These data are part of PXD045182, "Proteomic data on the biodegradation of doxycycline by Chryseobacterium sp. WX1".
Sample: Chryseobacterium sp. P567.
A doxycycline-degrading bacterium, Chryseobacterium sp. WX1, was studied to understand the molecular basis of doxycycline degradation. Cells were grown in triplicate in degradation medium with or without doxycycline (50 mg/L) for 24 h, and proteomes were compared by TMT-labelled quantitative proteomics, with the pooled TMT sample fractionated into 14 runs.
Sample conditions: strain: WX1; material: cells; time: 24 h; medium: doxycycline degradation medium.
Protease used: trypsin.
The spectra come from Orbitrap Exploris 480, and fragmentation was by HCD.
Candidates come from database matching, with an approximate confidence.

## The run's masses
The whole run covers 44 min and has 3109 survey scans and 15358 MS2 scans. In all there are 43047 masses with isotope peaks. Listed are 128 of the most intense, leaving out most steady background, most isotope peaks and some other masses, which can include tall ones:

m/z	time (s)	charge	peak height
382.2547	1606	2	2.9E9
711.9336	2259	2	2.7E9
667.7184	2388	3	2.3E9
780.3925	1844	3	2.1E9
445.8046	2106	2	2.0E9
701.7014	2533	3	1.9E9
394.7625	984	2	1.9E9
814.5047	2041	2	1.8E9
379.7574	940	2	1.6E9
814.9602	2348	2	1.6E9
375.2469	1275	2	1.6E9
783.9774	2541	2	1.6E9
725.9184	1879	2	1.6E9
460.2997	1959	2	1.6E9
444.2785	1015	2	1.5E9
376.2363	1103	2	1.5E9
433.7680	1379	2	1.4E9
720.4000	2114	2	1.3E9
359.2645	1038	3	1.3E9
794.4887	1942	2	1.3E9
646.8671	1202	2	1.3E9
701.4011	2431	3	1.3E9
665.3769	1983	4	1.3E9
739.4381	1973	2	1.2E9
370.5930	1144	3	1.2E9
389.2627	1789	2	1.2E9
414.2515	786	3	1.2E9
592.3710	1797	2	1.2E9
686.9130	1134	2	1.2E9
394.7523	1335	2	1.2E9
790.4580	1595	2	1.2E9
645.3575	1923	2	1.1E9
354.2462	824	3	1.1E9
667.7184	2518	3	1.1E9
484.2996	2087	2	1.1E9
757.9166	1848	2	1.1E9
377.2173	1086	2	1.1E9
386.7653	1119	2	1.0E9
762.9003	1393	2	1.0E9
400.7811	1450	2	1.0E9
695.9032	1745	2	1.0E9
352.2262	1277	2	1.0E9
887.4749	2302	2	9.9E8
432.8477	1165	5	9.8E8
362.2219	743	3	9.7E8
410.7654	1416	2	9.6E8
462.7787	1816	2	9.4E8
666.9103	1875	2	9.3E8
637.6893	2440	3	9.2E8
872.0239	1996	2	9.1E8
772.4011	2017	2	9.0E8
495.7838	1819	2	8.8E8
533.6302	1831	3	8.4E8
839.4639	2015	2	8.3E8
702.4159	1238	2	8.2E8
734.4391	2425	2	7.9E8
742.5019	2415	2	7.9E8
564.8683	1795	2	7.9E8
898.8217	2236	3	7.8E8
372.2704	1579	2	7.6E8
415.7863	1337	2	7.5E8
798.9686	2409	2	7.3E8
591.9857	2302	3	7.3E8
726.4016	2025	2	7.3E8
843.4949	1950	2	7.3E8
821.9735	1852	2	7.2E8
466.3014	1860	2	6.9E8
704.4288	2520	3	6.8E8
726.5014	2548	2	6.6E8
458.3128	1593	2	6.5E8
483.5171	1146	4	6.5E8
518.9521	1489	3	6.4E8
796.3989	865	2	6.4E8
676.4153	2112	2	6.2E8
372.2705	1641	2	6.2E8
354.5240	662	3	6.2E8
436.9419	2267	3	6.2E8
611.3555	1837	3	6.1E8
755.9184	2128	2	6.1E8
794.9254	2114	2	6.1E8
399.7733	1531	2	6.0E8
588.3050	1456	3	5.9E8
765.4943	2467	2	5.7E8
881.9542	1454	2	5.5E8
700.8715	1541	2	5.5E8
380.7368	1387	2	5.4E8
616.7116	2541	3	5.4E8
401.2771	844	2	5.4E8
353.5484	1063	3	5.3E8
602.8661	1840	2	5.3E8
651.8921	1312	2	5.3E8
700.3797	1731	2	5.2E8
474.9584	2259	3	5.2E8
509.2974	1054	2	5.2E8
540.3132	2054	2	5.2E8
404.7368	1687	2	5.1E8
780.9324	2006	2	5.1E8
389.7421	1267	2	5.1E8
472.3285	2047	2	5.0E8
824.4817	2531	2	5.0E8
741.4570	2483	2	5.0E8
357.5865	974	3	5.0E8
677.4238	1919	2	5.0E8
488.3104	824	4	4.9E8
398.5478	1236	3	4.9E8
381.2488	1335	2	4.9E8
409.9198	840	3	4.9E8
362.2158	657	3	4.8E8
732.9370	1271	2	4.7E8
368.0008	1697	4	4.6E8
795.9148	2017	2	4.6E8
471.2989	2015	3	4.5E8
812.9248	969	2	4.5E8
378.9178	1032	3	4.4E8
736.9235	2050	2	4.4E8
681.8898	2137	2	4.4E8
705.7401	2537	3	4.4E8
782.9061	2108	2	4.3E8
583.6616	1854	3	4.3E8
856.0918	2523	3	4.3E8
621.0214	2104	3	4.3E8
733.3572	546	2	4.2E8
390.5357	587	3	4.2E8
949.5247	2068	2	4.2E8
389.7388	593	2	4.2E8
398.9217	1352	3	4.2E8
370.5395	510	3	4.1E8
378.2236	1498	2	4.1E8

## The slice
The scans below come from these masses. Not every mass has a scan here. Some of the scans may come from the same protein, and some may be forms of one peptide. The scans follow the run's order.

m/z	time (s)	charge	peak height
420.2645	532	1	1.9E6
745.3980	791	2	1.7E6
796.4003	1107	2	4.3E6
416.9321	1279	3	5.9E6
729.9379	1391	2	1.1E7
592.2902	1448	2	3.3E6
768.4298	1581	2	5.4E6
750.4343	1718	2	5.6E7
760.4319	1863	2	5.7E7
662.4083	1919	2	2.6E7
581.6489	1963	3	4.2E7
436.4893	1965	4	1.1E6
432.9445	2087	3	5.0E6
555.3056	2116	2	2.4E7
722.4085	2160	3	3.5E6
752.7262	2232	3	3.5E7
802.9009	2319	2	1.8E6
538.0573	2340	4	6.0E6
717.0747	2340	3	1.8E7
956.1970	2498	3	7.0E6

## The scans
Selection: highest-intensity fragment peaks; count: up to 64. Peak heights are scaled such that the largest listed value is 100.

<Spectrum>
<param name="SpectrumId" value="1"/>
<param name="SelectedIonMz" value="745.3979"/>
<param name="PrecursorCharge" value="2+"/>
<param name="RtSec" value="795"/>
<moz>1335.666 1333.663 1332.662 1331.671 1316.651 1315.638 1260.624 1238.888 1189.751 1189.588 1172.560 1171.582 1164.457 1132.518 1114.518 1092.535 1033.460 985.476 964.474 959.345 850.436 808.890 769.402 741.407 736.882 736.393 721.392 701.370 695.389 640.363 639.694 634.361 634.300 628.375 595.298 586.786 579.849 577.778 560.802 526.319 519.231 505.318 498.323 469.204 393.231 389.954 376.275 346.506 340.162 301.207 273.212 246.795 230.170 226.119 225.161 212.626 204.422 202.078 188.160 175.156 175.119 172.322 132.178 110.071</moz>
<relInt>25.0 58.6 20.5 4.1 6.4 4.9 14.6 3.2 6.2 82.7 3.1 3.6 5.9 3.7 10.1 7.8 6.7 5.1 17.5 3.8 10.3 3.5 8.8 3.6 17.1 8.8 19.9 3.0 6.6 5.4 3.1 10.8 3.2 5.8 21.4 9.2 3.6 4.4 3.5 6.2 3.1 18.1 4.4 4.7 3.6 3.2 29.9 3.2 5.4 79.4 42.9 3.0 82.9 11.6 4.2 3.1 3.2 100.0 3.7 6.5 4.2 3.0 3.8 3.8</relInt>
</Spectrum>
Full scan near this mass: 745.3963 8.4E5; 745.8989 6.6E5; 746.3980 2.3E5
Peptide call: (+229.16)-APQNESEEK(+229.16) (99%)
Fragment assignments:
* 226.119 = int(PQ)
* 230.170 = cleaved tag
* 273.212 = a1
* 301.207 = b1
* 340.162 = int(PQN)
* 376.275 = y1
* 469.204 = int(PQNE)
* 498.323 = a3
* 505.318 = y2
* 526.319 = b3
* 586.786 = y8-NH3++
* 595.298 = y8++
* 634.361 = y3
* 640.363 = b4
* 721.392 = y4
* 736.393 = p-H2O++
* 736.882 = p-NH3++
* 741.407 = a5
* 769.402 = b5
* 850.436 = y5
* 964.474 = y6
* 985.476 = b7
* 1092.535 = y7
* 1114.518 = b8
* 1171.582 = y8-H2O
* 1172.560 = y8-NH3
* 1189.588 = y8

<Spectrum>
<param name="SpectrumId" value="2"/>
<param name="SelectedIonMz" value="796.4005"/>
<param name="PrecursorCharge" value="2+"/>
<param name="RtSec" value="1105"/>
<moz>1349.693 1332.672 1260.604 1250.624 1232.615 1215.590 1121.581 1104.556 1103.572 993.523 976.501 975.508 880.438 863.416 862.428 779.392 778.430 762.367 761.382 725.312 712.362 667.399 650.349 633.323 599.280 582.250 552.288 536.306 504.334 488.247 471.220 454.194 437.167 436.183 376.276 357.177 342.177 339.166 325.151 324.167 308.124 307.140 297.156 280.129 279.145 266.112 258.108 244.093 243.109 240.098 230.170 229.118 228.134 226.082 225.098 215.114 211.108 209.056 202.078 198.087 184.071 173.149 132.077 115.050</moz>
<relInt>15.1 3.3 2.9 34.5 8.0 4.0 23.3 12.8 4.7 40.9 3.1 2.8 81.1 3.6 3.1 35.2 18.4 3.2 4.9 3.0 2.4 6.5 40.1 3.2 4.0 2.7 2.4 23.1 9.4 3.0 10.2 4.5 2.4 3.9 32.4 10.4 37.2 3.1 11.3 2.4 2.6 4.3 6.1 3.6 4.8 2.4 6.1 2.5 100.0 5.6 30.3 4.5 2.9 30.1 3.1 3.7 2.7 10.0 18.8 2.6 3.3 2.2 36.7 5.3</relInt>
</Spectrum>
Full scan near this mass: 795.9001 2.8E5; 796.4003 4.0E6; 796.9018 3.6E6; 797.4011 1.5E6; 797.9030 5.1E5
Peptide call: NQVEQLTENC(+57.02)K(+229.16) (99%)
Fragment assignments:
* 211.108 = int(VE-H2O)
* 215.114 = a2
* 225.098 = b2-H2O
* 226.082 = b2-NH3
* 228.134 = int(QV)
* 229.118 = int(VE)
* 230.170 = cleaved tag
* 240.098 = int(EQ-H2O)
* 243.109 = b2
* 244.093 = int(EN)
* 258.108 = int(EQ)
* 324.167 = b3-H2O
* 325.151 = b3-NH3
* 339.166 = int(QVE-H2O)
* 342.177 = b3
* 357.177 = int(QVE)
* 376.276 = y1
* 454.194 = b4-NH3
* 471.220 = b4
* 536.306 = y2
* 552.288 = y7-H2O++
* 582.250 = b5-NH3
* 599.280 = b5
* 633.323 = y3-NH3
* 650.349 = y3
* 712.362 = b6
* 761.382 = y4-H2O
* 762.367 = y4-NH3
* 779.392 = y4
* 862.428 = y5-H2O
* 863.416 = y5-NH3
* 880.438 = y5
* 975.508 = y6-H2O
* 976.501 = y6-NH3
* 993.523 = y6
* 1103.572 = y7-H2O
* 1104.556 = y7-NH3
* 1121.581 = y7
* 1232.615 = y8-H2O
* 1250.624 = y8
* 1332.672 = y9-NH3
* 1349.693 = y9

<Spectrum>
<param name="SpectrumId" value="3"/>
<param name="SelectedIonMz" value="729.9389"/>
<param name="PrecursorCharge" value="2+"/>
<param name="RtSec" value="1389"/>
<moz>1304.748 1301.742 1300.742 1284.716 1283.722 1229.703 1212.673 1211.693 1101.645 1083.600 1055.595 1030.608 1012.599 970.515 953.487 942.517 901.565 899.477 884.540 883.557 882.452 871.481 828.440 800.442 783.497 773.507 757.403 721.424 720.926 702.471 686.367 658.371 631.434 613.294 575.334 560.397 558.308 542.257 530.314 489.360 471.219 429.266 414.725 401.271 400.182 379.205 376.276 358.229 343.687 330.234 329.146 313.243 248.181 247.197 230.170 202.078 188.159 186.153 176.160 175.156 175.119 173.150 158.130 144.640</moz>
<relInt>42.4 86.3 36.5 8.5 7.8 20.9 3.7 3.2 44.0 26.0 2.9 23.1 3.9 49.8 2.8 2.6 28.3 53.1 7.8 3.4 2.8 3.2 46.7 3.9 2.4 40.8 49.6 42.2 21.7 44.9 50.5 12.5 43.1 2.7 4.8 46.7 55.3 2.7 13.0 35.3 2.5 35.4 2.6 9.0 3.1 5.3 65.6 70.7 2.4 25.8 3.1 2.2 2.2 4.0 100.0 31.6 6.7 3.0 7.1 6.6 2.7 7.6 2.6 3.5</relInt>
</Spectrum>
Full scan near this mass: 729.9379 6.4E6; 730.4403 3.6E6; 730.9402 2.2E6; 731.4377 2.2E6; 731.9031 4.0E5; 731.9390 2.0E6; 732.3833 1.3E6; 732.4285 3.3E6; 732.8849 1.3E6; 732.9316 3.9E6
Peptide call: (+229.16)-QAEQAAAALK(+229.16) (99%)
Fragment assignments:
* 230.170 = cleaved tag
* 329.146 = int(AEQ)
* 330.234 = a1
* 358.229 = b1
* 376.276 = y1
* 400.182 = int(AEQA)
* 401.271 = a2
* 429.266 = b2
* 489.360 = y2
* 530.314 = a3
* 558.308 = b3
* 560.397 = y3
* 631.434 = y4
* 658.371 = a4
* 686.367 = b4
* 702.471 = y5
* 720.926 = p-H2O++
* 721.424 = p-NH3++
* 757.403 = b5
* 773.507 = y6
* 800.442 = a6
* 828.440 = b6
* 871.481 = a7
* 882.452 = b7-NH3
* 884.540 = y7-NH3
* 899.477 = b7
* 901.565 = y7
* 942.517 = a8
* 953.487 = b8-NH3
* 970.515 = b8
* 1012.599 = y8-H2O
* 1030.608 = y8
* 1083.600 = b9
* 1101.645 = y9

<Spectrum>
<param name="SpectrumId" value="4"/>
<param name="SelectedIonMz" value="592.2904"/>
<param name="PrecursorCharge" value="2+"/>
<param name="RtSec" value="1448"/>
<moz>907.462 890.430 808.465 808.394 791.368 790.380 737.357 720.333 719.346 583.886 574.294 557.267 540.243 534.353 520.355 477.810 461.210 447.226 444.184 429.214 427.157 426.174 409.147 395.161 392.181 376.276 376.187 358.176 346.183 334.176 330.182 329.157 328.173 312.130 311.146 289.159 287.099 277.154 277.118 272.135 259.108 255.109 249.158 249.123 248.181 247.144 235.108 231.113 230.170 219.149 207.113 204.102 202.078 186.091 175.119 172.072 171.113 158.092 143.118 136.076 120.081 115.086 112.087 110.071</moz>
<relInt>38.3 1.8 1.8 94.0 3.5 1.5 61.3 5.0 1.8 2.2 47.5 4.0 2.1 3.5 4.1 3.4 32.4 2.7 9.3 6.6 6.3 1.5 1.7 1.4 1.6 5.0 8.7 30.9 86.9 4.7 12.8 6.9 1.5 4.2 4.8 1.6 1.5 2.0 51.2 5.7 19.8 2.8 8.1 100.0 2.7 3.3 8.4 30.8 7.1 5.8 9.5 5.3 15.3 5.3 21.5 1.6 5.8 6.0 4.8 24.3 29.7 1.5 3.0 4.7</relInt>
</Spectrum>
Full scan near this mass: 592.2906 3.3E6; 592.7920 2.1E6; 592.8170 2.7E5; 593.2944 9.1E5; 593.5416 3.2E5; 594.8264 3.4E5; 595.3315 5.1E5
Peptide call: EFVAYIDGNR (99%)
Fragment assignments:
* 112.087 = Imm-R-NH3
* 120.081 = Imm-F
* 136.076 = Imm-Y
* 143.118 = int(VA-CO)
* 158.092 = y1-NH3
* 171.113 = int(VA)
* 172.072 = int(GN)
* 175.119 = y1
* 207.113 = int(AY-CO)
* 219.149 = int(FV-CO)
* 235.108 = int(AY)
* 247.144 = int(FV)
* 249.123 = a2
* 249.158 = int(YI-CO)
* 259.108 = b2-H2O
* 272.135 = y2-NH3
* 277.118 = b2
* 277.154 = int(YI)
* 287.099 = int(DGN)
* 289.159 = y2
* 328.173 = y3-H2O
* 329.157 = y3-NH3
* 334.176 = int(VAY)
* 346.183 = y3
* 358.176 = b3-H2O
* 376.187 = b3
* 392.181 = int(YID)
* 429.214 = b4-H2O
* 444.184 = y4-NH3
* 447.226 = b4
* 461.210 = y4
* 557.267 = y5-NH3
* 574.294 = y5
* 719.346 = y6-H2O
* 720.333 = y6-NH3
* 737.357 = y6
* 790.380 = y7-H2O
* 791.368 = y7-NH3
* 808.394 = y7
* 890.430 = y8-NH3
* 907.462 = y8

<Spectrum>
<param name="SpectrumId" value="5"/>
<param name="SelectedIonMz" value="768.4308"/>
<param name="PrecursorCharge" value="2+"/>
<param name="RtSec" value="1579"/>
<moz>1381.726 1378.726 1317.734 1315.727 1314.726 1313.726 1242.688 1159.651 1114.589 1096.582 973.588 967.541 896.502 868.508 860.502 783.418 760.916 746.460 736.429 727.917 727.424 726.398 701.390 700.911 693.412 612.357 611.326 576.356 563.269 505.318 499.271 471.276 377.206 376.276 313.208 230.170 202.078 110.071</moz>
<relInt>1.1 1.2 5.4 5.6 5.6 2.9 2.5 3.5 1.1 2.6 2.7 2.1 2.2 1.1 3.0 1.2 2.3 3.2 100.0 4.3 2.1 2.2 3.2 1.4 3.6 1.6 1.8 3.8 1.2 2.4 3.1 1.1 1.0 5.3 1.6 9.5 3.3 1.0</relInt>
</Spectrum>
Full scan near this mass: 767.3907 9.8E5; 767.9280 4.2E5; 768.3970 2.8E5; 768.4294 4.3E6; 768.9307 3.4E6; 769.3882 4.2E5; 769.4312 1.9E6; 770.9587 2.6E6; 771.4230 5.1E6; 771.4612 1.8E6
Peptide call: (+229.16)-M(+15.99)GELNGLAEK(+229.16) (90%)
Fragment assignments:
* 230.170 = cleaved tag
* 376.276 = y1
* 377.206 = b1
* 499.271 = b3-CH4SO
* 505.318 = y2
* 563.269 = b3
* 576.356 = y3
* 612.357 = b4-CH4SO
* 726.398 = b5-CH4SO
* 736.429 = p-CH4SO++
* 746.460 = y5
* 783.418 = b6-CH4SO
* 860.502 = y6
* 896.502 = b7-CH4SO
* 967.541 = b8-CH4SO
* 973.588 = y7
* 1096.582 = b9-CH4SO
* 1159.651 = y9

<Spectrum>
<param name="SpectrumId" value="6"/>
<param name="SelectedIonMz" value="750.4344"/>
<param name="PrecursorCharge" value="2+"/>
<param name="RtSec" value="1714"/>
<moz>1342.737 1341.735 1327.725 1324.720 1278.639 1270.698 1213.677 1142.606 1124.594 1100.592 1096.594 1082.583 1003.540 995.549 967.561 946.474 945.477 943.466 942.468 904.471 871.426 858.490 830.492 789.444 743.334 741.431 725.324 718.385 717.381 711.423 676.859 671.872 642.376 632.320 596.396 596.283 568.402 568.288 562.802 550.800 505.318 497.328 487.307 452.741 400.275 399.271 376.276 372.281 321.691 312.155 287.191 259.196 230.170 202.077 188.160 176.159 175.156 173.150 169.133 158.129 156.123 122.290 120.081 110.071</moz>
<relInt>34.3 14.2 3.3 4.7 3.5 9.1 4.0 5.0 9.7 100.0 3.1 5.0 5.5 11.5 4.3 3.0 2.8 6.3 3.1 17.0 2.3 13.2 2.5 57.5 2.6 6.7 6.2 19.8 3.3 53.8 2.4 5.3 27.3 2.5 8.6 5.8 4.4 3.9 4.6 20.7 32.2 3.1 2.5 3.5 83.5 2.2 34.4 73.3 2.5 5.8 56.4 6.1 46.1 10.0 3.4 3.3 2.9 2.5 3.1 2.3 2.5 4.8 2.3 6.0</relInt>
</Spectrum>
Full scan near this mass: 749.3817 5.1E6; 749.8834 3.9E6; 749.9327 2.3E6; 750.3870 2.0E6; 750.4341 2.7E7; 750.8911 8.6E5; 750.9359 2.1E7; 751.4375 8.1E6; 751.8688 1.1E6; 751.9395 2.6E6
Peptide call: (+229.16)-GIPVDFHEK(+229.16) (99%)
Fragment assignments:
* 110.071 = Imm-H
* 120.081 = Imm-F
* 230.170 = cleaved tag
* 259.196 = a1
* 287.191 = b1
* 312.155 = int(PVD)
* 372.281 = a2
* 376.276 = y1
* 400.275 = b2
* 452.741 = y5++
* 487.307 = y2-H2O
* 497.328 = b3
* 505.318 = y2
* 550.800 = y7++
* 562.802 = b8++
* 568.402 = a4
* 596.283 = int(PVDFH)
* 596.396 = b4
* 642.376 = y3
* 711.423 = b5
* 725.324 = int(PVDFHE)
* 741.431 = p-H2O++
* 789.444 = y4
* 830.492 = a6
* 858.490 = b6
* 904.471 = y5
* 967.561 = a7
* 995.549 = b7
* 1003.540 = y6
* 1082.583 = y7-H2O
* 1096.594 = a8
* 1100.592 = y7
* 1124.594 = b8
* 1213.677 = y8

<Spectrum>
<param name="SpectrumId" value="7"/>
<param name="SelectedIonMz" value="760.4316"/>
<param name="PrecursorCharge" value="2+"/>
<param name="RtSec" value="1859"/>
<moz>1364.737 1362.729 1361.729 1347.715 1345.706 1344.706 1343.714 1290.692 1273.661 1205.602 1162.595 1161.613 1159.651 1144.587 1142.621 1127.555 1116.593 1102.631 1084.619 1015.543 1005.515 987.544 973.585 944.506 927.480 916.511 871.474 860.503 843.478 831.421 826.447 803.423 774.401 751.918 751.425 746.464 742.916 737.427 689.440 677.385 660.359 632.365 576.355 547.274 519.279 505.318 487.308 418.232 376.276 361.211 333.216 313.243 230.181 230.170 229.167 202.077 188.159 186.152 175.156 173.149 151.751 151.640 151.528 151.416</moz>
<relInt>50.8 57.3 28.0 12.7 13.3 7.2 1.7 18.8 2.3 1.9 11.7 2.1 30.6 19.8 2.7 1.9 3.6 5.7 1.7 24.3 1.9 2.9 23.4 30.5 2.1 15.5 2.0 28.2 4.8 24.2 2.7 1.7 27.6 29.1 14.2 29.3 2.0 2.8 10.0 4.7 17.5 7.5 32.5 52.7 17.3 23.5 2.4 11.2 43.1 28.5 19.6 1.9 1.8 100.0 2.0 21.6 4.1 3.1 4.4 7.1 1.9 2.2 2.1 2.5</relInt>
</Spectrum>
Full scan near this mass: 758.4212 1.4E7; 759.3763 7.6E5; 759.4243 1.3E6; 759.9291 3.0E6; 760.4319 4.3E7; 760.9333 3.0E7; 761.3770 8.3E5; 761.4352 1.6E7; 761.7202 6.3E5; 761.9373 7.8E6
Relative to scan 5, this peptide measures about 16.00 Da lighter. Shared peaks include scan 5's y1, y2, y3, y5, y6, y7 and y9. Moved by the same mass: that scan's b1 to 361.211, b3 to 547.274.
Peptide call: (+229.16)-MGELNGLAEK(+229.16) (99%)
Fragment assignments:
* 230.170 = cleaved tag
* 333.216 = a1
* 361.211 = b1
* 376.276 = y1
* 418.232 = b2
* 487.308 = y2-H2O
* 505.318 = y2
* 519.279 = a3
* 547.274 = b3
* 576.355 = y3
* 632.365 = a4
* 660.359 = b4
* 689.440 = y4
* 746.464 = y5
* 751.425 = p-H2O++
* 751.918 = p-NH3++
* 774.401 = b5
* 803.423 = a6
* 831.421 = b6
* 843.478 = y6-NH3
* 860.503 = y6
* 916.511 = a7
* 927.480 = b7-NH3
* 944.506 = b7
* 973.585 = y7
* 987.544 = a8
* 1015.543 = b8
* 1084.619 = y8-H2O
* 1102.631 = y8
* 1116.593 = a9
* 1127.555 = b9-NH3
* 1142.621 = y9-NH3
* 1144.587 = b9
* 1159.651 = y9

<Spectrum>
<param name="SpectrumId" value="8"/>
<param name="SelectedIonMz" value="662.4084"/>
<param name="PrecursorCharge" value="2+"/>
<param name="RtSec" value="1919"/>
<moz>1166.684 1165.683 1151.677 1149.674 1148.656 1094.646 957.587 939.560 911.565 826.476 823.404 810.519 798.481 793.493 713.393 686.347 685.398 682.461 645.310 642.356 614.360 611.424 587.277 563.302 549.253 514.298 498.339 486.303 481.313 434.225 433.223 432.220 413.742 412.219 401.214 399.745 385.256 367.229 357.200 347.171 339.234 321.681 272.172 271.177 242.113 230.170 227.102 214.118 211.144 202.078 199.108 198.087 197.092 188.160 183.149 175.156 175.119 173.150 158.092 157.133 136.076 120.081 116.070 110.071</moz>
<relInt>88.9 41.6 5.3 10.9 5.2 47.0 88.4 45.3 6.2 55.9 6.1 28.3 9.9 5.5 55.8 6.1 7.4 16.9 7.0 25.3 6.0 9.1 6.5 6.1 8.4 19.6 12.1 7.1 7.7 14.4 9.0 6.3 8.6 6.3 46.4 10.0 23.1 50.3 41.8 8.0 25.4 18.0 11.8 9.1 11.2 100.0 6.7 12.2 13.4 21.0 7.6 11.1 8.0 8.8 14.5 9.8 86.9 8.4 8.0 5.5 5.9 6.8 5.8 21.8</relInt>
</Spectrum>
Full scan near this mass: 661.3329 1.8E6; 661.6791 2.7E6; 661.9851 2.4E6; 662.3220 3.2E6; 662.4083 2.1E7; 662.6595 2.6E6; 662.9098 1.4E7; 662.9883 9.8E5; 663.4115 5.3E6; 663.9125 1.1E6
Peptide call: (+229.16)-HFQAILPLR (99%)
Fragment assignments:
* 110.071 = Imm-H
* 120.081 = Imm-F
* 158.092 = y1-NH3
* 175.119 = y1
* 183.149 = int(LP-CO)
* 211.144 = int(LP)
* 230.170 = cleaved tag
* 271.177 = y2-NH3
* 339.234 = a1
* 347.171 = int(FQA)
* 357.200 = b4++
* 367.229 = b1
* 385.256 = y3
* 413.742 = b5++
* 481.313 = y4-NH3
* 486.303 = a2
* 498.339 = y4
* 514.298 = b2
* 611.424 = y5
* 614.360 = a3
* 642.356 = b3
* 682.461 = y6
* 685.398 = a4
* 713.393 = b4
* 793.493 = y7-NH3
* 798.481 = a5
* 810.519 = y7
* 826.476 = b5
* 911.565 = a6
* 939.560 = b6
* 957.587 = y8

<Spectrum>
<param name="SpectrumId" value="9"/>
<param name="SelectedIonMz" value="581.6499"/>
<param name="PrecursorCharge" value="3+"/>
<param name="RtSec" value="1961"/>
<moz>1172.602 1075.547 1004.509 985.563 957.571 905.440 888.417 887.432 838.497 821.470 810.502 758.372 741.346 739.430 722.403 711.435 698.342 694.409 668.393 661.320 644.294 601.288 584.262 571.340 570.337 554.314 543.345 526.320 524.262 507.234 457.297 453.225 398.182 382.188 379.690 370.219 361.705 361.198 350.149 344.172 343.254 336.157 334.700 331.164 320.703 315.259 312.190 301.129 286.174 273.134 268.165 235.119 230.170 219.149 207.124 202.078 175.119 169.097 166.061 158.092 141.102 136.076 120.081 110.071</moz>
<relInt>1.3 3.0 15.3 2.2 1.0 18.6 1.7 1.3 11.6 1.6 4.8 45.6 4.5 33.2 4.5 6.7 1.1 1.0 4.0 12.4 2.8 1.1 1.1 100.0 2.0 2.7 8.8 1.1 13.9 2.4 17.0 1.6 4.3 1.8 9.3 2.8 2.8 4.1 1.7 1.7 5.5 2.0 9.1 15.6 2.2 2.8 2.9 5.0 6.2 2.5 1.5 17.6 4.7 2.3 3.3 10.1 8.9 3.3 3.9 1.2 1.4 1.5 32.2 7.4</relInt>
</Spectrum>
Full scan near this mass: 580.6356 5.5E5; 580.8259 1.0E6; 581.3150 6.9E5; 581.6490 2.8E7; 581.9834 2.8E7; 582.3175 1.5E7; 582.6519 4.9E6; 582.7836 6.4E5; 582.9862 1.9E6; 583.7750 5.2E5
Peptide call: (+229.16)-INNPAVFPHYWR (99%)
Fragment assignments:
* 110.071 = Imm-H
* 120.081 = Imm-F
* 136.076 = Imm-Y
* 141.102 = int(PA-CO)
* 158.092 = y1-NH3
* 169.097 = int(PA)
* 175.119 = y1
* 207.124 = int(PH-CO)
* 230.170 = cleaved tag
* 235.119 = int(PH)
* 268.165 = int(PAV)
* 273.134 = int(HY-CO)
* 301.129 = int(HY)
* 315.259 = a1
* 331.164 = y4++
* 343.254 = b1
* 344.172 = y2-NH3
* 350.149 = int(YW)
* 361.198 = y2
* 379.690 = y5++
* 382.188 = int(FPH)
* 398.182 = int(PHY)
* 453.225 = y6++
* 457.297 = b2
* 507.234 = y3-NH3
* 524.262 = y3
* 543.345 = a3
* 554.314 = b3-NH3
* 571.340 = b3
* 584.262 = int(PHYW)
* 644.294 = y4-NH3
* 661.320 = y4
* 668.393 = b4
* 711.435 = a5
* 722.403 = b5-NH3
* 739.430 = b5
* 741.346 = y5-NH3
* 758.372 = y5
* 810.502 = a6
* 821.470 = b6-NH3
* 838.497 = b6
* 888.417 = y6-NH3
* 905.440 = y6
* 957.571 = a7
* 985.563 = b7
* 1004.509 = y7
* 1075.547 = y8
* 1172.602 = y9

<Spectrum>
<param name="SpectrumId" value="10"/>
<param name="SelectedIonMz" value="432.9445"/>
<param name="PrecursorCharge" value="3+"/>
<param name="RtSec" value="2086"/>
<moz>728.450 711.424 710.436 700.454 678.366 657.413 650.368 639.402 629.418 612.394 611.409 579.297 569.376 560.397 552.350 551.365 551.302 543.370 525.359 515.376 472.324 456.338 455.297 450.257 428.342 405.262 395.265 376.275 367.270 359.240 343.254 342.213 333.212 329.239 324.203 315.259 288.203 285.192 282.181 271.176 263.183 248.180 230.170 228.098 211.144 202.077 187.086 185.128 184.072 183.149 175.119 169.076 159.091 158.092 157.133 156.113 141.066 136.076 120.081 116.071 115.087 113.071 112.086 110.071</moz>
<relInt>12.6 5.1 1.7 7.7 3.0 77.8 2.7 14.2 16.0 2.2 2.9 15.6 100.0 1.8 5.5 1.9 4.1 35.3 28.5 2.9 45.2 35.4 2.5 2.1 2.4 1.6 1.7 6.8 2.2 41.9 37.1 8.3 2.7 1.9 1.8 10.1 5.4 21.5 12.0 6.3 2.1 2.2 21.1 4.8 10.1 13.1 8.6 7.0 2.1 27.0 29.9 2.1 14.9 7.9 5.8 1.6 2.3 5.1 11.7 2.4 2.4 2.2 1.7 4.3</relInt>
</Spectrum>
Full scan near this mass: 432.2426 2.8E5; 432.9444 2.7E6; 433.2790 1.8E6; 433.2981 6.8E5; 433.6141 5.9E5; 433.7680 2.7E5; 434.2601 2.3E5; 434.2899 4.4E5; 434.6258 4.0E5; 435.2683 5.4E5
Peptide call: (+229.16)-ILSNAPIALR (99%)
Fragment assignments:
* 112.086 = Imm-R-NH3
* 157.133 = int(IA-CO)
* 158.092 = y1-NH3
* 175.119 = y1
* 183.149 = int(PI-CO)
* 185.128 = int(IA)
* 211.144 = int(PI)
* 230.170 = cleaved tag
* 271.176 = y2-NH3
* 282.181 = int(API)
* 285.192 = y5++
* 288.203 = y2
* 315.259 = a1
* 342.213 = y3-NH3
* 343.254 = b1
* 359.240 = y3
* 395.265 = int(PIAL)
* 428.342 = a2
* 455.297 = y4-NH3
* 456.338 = b2
* 472.324 = y4
* 515.376 = a3
* 525.359 = b3-H2O
* 543.370 = b3
* 552.350 = y5-NH3
* 569.376 = y5
* 629.418 = a4
* 639.402 = b4-H2O
* 657.413 = b4
* 700.454 = a5
* 710.436 = b5-H2O
* 711.424 = b5-NH3
* 728.450 = b5

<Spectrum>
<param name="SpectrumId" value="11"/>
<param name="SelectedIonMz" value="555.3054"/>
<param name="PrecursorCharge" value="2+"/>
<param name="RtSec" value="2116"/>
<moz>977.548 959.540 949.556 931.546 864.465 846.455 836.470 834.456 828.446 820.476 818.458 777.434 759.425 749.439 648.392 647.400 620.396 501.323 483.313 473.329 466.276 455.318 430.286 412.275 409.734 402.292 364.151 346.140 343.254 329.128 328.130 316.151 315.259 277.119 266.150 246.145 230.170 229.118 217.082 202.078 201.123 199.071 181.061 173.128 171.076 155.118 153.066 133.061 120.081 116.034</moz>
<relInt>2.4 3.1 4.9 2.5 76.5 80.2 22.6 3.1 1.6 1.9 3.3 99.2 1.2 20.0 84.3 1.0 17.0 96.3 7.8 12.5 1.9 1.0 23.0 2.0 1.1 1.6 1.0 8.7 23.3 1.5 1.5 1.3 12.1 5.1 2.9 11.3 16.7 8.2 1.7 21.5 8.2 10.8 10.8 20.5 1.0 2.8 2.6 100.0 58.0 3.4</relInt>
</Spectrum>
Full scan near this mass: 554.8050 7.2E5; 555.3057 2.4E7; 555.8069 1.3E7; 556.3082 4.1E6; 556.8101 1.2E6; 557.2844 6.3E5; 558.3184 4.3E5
Peptide call: (+229.16)-ISAFESLN (95%)
Fragment assignments:
* 116.034 = y1-NH3
* 120.081 = Imm-F
* 133.061 = y1
* 173.128 = int(SL-CO)
* 199.071 = int(ES-H2O)
* 201.123 = int(SL)
* 217.082 = int(ES)
* 229.118 = y2-NH3
* 230.170 = cleaved tag
* 246.145 = y2
* 277.119 = int(FE)
* 315.259 = a1
* 316.151 = y3-NH3
* 343.254 = b1
* 346.140 = int(FES-H2O)
* 364.151 = int(FES)
* 402.292 = a2
* 412.275 = b2-H2O
* 430.286 = b2
* 473.329 = a3
* 483.313 = b3-H2O
* 501.323 = b3
* 620.396 = a4
* 648.392 = b4
* 749.439 = a5
* 759.425 = b5-H2O
* 777.434 = b5
* 836.470 = a6
* 846.455 = b6-H2O
* 864.465 = b6
* 949.556 = a7
* 959.540 = b7-H2O
* 977.548 = b7

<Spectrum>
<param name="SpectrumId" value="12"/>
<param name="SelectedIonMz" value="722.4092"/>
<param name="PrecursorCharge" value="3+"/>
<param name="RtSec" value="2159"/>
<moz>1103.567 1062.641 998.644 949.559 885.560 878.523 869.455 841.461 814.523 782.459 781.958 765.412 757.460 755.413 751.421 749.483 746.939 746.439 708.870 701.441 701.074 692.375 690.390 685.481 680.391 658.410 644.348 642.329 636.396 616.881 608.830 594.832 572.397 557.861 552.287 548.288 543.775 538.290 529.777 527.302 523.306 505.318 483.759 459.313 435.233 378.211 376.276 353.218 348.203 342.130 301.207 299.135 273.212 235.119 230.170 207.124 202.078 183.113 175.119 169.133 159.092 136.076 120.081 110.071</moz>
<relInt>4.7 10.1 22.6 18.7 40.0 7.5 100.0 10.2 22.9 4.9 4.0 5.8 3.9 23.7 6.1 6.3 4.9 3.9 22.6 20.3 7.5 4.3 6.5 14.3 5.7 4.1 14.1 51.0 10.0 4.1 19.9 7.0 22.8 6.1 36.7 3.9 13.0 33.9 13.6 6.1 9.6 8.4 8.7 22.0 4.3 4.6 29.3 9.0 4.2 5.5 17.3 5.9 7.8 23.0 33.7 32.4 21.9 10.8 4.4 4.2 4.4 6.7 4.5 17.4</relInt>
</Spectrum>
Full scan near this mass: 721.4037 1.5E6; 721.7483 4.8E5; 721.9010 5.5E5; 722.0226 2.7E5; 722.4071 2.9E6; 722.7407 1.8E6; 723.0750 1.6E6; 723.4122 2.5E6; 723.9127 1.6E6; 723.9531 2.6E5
Peptide call: (+229.16)-APEDLNPHLAEIIM(+15.99)K(+229.16) (99%)
Fragment assignments:
* 110.071 = Imm-H
* 207.124 = int(PH-CO)
* 230.170 = cleaved tag
* 235.119 = int(PH)
* 273.212 = a1
* 301.207 = b1
* 342.130 = int(PED)
* 348.203 = int(PHL)
* 376.276 = y1
* 459.313 = y2-CH4SO
* 523.306 = y2
* 527.302 = b3
* 543.775 = b8-NH3++
* 552.287 = b8++
* 572.397 = y3-CH4SO
* 608.830 = b9++
* 636.396 = y3
* 642.329 = b4
* 644.348 = b10++
* 685.481 = y4-CH4SO
* 701.074 = p-CH4SO+++
* 708.870 = b11++
* 749.483 = y4
* 755.413 = b5
* 765.412 = b12++
* 814.523 = y5-CH4SO
* 841.461 = a6
* 869.455 = b6
* 878.523 = y5
* 885.560 = y6-CH4SO
* 949.559 = y6
* 998.644 = y7-CH4SO
* 1062.641 = y7
* 1103.567 = b8

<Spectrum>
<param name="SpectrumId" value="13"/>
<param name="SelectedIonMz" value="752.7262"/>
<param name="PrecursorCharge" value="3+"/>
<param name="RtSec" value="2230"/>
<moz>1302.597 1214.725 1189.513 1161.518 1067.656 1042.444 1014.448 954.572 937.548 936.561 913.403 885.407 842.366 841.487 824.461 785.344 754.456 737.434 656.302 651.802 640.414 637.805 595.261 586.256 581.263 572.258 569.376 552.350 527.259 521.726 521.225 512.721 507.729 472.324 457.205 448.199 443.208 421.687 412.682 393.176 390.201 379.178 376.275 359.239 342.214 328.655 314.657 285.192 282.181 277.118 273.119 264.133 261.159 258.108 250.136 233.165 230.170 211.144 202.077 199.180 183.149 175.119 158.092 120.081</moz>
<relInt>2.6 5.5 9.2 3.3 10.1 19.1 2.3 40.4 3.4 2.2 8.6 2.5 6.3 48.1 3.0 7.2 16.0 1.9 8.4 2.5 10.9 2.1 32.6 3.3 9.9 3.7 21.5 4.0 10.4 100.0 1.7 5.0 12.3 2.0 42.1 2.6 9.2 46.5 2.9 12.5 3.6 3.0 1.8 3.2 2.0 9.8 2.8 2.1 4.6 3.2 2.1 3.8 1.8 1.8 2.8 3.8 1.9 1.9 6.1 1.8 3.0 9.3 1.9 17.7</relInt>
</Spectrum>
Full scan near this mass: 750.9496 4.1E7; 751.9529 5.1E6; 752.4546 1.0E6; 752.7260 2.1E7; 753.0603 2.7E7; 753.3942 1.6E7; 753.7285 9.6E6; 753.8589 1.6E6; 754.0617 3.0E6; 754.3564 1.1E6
Relative to scan 10, the neutral mass is about 959.35 Da heavier. Shared peaks include that scan's y1, y3, y4, y5 and y5++. Moved by the same mass: scan 10's b1 to 1302.597 (b9 here).
Peptide call: (+229.16)-C(+57.02)HEEGAEFILSNAPIALR (99%)
Fragment assignments:
* 120.081 = Imm-F
* 158.092 = y1-NH3
* 175.119 = y1
* 183.149 = int(PI-CO)
* 211.144 = int(PI)
* 230.170 = cleaved tag
* 233.165 = int(FI-CO)
* 258.108 = int(EGA)
* 261.159 = int(FI)
* 264.133 = b2++
* 273.119 = int(SNA)
* 277.118 = int(EF)
* 282.181 = int(API)
* 285.192 = y5++
* 328.655 = b3++
* 342.214 = y3-NH3
* 359.239 = y3
* 390.201 = b1
* 393.176 = b4++
* 412.682 = b5-H2O++
* 421.687 = b5++
* 448.199 = b6-H2O++
* 457.205 = b6++
* 472.324 = y4
* 512.721 = b7-H2O++
* 521.726 = b7++
* 527.259 = b2
* 552.350 = y5-NH3
* 569.376 = y5
* 586.256 = b8-H2O++
* 595.261 = b8++
* 640.414 = y6
* 651.802 = b9++
* 656.302 = b3
* 737.434 = y7-NH3
* 754.456 = y7
* 785.344 = b4
* 824.461 = y8-NH3
* 841.487 = y8
* 842.366 = b5
* 885.407 = a6
* 913.403 = b6
* 936.561 = y9-H2O
* 937.548 = y9-NH3
* 954.572 = y9
* 1014.448 = a7
* 1042.444 = b7
* 1067.656 = y10
* 1161.518 = a8
* 1189.513 = b8
* 1214.725 = y11
* 1302.597 = b9

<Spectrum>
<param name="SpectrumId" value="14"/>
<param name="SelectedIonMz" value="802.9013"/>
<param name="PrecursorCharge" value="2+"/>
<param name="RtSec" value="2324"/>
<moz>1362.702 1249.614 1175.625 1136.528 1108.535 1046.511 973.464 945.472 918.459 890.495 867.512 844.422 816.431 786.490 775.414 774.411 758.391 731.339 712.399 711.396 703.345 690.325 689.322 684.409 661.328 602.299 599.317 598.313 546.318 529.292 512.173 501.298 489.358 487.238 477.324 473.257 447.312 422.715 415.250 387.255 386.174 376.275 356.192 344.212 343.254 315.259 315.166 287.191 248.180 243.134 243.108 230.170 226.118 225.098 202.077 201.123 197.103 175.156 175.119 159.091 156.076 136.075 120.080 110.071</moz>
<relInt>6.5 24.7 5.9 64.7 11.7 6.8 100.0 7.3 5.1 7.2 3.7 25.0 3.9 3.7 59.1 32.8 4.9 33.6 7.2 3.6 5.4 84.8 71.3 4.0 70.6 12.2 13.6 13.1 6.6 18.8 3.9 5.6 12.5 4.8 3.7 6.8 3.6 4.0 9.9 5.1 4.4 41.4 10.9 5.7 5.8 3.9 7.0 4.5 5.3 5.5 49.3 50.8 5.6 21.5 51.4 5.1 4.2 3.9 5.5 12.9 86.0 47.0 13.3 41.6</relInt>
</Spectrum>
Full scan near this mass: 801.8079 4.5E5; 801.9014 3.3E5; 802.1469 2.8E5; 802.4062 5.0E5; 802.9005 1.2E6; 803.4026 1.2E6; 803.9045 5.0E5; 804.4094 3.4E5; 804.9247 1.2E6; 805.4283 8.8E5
Peptide call: (+229.16)-NEEELEYILSH (99%)
Fragment assignments:
* 110.071 = Imm-H
* 136.075 = Imm-Y
* 156.076 = y1
* 201.123 = int(LS)
* 225.098 = y2-H2O
* 230.170 = cleaved tag
* 243.108 = y2
* 243.134 = int(EL)
* 344.212 = b1
* 356.192 = y3
* 473.257 = b2
* 602.299 = b3
* 703.345 = a4
* 731.339 = b4
* 816.431 = a5
* 844.422 = b5
* 945.472 = a6
* 973.464 = b6
* 1108.535 = a7
* 1136.528 = b7
* 1249.614 = b8
* 1362.702 = b9

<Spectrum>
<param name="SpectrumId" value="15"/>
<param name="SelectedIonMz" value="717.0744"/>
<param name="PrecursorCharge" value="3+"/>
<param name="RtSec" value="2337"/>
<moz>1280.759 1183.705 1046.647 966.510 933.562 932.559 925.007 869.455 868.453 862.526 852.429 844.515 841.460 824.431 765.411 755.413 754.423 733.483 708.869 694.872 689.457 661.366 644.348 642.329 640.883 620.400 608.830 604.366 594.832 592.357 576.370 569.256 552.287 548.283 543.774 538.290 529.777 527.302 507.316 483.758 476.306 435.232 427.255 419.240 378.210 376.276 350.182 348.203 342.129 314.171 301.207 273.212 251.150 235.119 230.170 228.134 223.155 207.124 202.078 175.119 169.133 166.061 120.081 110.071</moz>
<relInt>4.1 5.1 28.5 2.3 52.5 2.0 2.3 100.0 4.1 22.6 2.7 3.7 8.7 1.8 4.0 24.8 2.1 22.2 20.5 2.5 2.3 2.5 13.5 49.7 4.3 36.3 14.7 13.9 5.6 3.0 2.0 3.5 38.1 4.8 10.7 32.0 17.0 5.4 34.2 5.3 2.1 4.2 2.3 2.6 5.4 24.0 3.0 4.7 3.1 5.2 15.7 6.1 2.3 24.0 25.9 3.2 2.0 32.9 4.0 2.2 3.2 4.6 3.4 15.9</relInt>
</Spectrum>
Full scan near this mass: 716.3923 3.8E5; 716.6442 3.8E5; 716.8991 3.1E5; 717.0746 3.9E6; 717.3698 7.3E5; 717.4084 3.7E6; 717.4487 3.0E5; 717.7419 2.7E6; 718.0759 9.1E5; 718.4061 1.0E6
Relative to scan 12, the neutral mass is about 16.00 Da lighter. Recurring here: that scan's b5, b6, b8++, b9++, b10++, b11++, b12++ and y1. Moved by the same mass: that scan's y3 to 620.400, y4 to 733.483, y5 to 862.526, y6 to 933.562, y7 to 1046.647.
Peptide call: (+229.16)-APEDLNPHLAEIIMK(+229.16) (99%)
Fragment assignments:
* 110.071 = Imm-H
* 207.124 = int(PH-CO)
* 223.155 = int(HL-CO)
* 228.134 = int(LN)
* 230.170 = cleaved tag
* 235.119 = int(PH)
* 251.150 = int(HL)
* 273.212 = a1
* 301.207 = b1
* 314.171 = int(LAE)
* 342.129 = int(PED)
* 348.203 = int(PHL)
* 376.276 = y1
* 419.240 = int(PHLA)
* 427.255 = int(LAEI)
* 507.316 = y2
* 527.302 = b3
* 543.774 = b8-NH3++
* 548.283 = int(PHLAE)
* 552.287 = b8++
* 569.256 = int(PEDLN)
* 592.357 = y8++
* 608.830 = b9++
* 620.400 = y3
* 640.883 = y9++
* 642.329 = b4
* 644.348 = b10++
* 661.366 = int(PHLAEI)
* 708.869 = b11++
* 733.483 = y4
* 755.413 = b5
* 765.411 = b12++
* 841.460 = a6
* 844.515 = y5-H2O
* 852.429 = b6-NH3
* 862.526 = y5
* 869.455 = b6
* 925.007 = y14++
* 933.562 = y6
* 966.510 = b7
* 1046.647 = y7
* 1183.705 = y8
* 1280.759 = y9

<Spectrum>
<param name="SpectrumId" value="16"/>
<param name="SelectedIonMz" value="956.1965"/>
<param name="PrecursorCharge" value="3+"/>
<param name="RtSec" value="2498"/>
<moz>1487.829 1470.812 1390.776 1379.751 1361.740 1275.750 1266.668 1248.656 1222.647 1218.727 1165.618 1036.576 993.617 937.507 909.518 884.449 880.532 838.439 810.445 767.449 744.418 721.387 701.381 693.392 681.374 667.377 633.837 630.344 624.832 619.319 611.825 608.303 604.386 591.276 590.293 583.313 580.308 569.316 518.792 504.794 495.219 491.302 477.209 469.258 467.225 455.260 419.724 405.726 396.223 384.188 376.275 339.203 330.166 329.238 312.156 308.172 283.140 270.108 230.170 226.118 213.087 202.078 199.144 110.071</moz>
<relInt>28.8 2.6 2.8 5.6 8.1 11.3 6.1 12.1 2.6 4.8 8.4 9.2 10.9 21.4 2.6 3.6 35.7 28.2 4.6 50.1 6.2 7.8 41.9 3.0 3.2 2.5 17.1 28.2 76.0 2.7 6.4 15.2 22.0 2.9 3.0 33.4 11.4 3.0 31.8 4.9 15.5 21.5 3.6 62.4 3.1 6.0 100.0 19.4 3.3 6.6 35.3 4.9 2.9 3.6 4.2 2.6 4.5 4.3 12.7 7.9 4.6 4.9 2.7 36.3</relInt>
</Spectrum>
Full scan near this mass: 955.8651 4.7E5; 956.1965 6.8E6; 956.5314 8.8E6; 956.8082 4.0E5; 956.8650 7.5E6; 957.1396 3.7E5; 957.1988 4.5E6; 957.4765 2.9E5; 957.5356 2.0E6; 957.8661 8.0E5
Peptide call: (+229.16)-VWDAHVVETIPDGPQIIYIDK(+229.16) (99%)
Fragment assignments:
* 110.071 = Imm-H
* 199.144 = int(VV)
* 213.087 = int(PD)
* 226.118 = int(PQ)
* 230.170 = cleaved tag
* 270.108 = int(PDG)
* 283.140 = int(GPQ)
* 308.172 = int(AHV)
* 312.156 = int(VET-H2O)
* 329.238 = b1
* 330.166 = int(VET)
* 339.203 = int(PQI)
* 376.275 = y1
* 396.223 = int(GPQI)
* 419.724 = b5++
* 469.258 = b6++
* 491.302 = y2
* 495.219 = int(PDGPQ)
* 518.792 = b7++
* 583.313 = b8++
* 604.386 = y3
* 608.303 = int(PDGPQI)
* 624.832 = b9-H2O++
* 630.344 = b3
* 633.837 = b9++
* 681.374 = b10-H2O++
* 701.381 = b4
* 744.418 = y11++
* 767.449 = y4
* 810.445 = a5
* 838.439 = b5
* 880.532 = y5
* 909.518 = a6
* 937.507 = b6
* 993.617 = y6
* 1036.576 = b7
* 1165.618 = b8
* 1218.727 = y8
* 1248.656 = b9-H2O
* 1266.668 = b9
* 1275.750 = y9
* 1361.740 = b10-H2O
* 1379.751 = b10
* 1390.776 = y10
* 1470.812 = y11-NH3
* 1487.829 = y11

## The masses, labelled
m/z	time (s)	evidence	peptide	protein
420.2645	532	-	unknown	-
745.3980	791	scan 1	(+229.16)-APQNESEEK(+229.16)	leuC
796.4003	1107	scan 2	NQVEQLTENC(+57.02)K(+229.16)	leuC
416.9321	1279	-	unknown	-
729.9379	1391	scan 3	(+229.16)-QAEQAAAALK(+229.16)	ParB/RepB/Spo0J family partition protein (A0A411DQX2)
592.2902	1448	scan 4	EFVAYIDGNR	gyrB
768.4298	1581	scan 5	(+229.16)-M(+15.99)GELNGLAEK(+229.16)	Enoyl-[acyl-carrier-protein] reductase [NADH] (A0A1Z3VZE7)
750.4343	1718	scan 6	(+229.16)-GIPVDFHEK(+229.16)	gyrB
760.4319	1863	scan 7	(+229.16)-MGELNGLAEK(+229.16)	Enoyl-[acyl-carrier-protein] reductase [NADH] (A0A1Z3VZE7)
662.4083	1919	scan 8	(+229.16)-HFQAILPLR	gyrB
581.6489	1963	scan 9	(+229.16)-INNPAVFPHYWR	4-alpha-glucanotransferase (A0A411DSE1)
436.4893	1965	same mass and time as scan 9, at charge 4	(+229.16)-INNPAVFPHYWR	4-alpha-glucanotransferase (A0A411DSE1)
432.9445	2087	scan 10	(+229.16)-ILSNAPIALR	Enoyl-[acyl-carrier-protein] reductase [NADH] (A0A1Z3VZE7)
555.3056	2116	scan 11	(+229.16)-ISAFESLN	leuC
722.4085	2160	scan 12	(+229.16)-APEDLNPHLAEIIM(+15.99)K(+229.16)	4-alpha-glucanotransferase (A0A411DSE1)
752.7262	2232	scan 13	(+229.16)-C(+57.02)HEEGAEFILSNAPIALR	Enoyl-[acyl-carrier-protein] reductase [NADH] (A0A1Z3VZE7)
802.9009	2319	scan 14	(+229.16)-NEEELEYILSH	ParB/RepB/Spo0J family partition protein (A0A411DQX2)
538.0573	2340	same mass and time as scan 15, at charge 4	(+229.16)-APEDLNPHLAEIIMK(+229.16)	4-alpha-glucanotransferase (A0A411DSE1)
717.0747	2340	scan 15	(+229.16)-APEDLNPHLAEIIMK(+229.16)	4-alpha-glucanotransferase (A0A411DSE1)
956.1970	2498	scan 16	(+229.16)-VWDAHVVETIPDGPQIIYIDK(+229.16)	leuC

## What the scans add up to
- Scans 1, 2, 11 and 16: 4 peptides of 3-isopropylmalate dehydratase large subunit (leuC, A0A411DN13, Chryseobacterium indologenes). These scans cover residues 12-32, 84-94, 309-317 and 455-462 of its 462 residues.
- Scans 3 and 14: 2 peptides of ParB/RepB/Spo0J family partition protein (EU348_16855, A0A411DQX2, Chryseobacterium indologenes). These scans cover residues 223-232 and 284-294 of its 296 residues.
- Scans 4, 6 and 8: 3 peptides of DNA gyrase subunit B (gyrB, A0A411DLW2, Chryseobacterium indologenes). These scans cover residues 77-85, 229-238 and 444-452 of its 644 residues.
- Scans 5, 7, 10 and 13: 3 peptides of Enoyl-[acyl-carrier-protein] reductase [NADH] (EG352_01760, A0A1Z3VZE7, Chryseobacterium indologenes). These scans cover residues 30-57 of its 270 residues.
- Scans 9, 12 and 15: 2 peptides of 4-alpha-glucanotransferase (EU348_19770, A0A411DSE1, Chryseobacterium indologenes). These scans cover residues 794-808 and 842-853 of its 883 residues.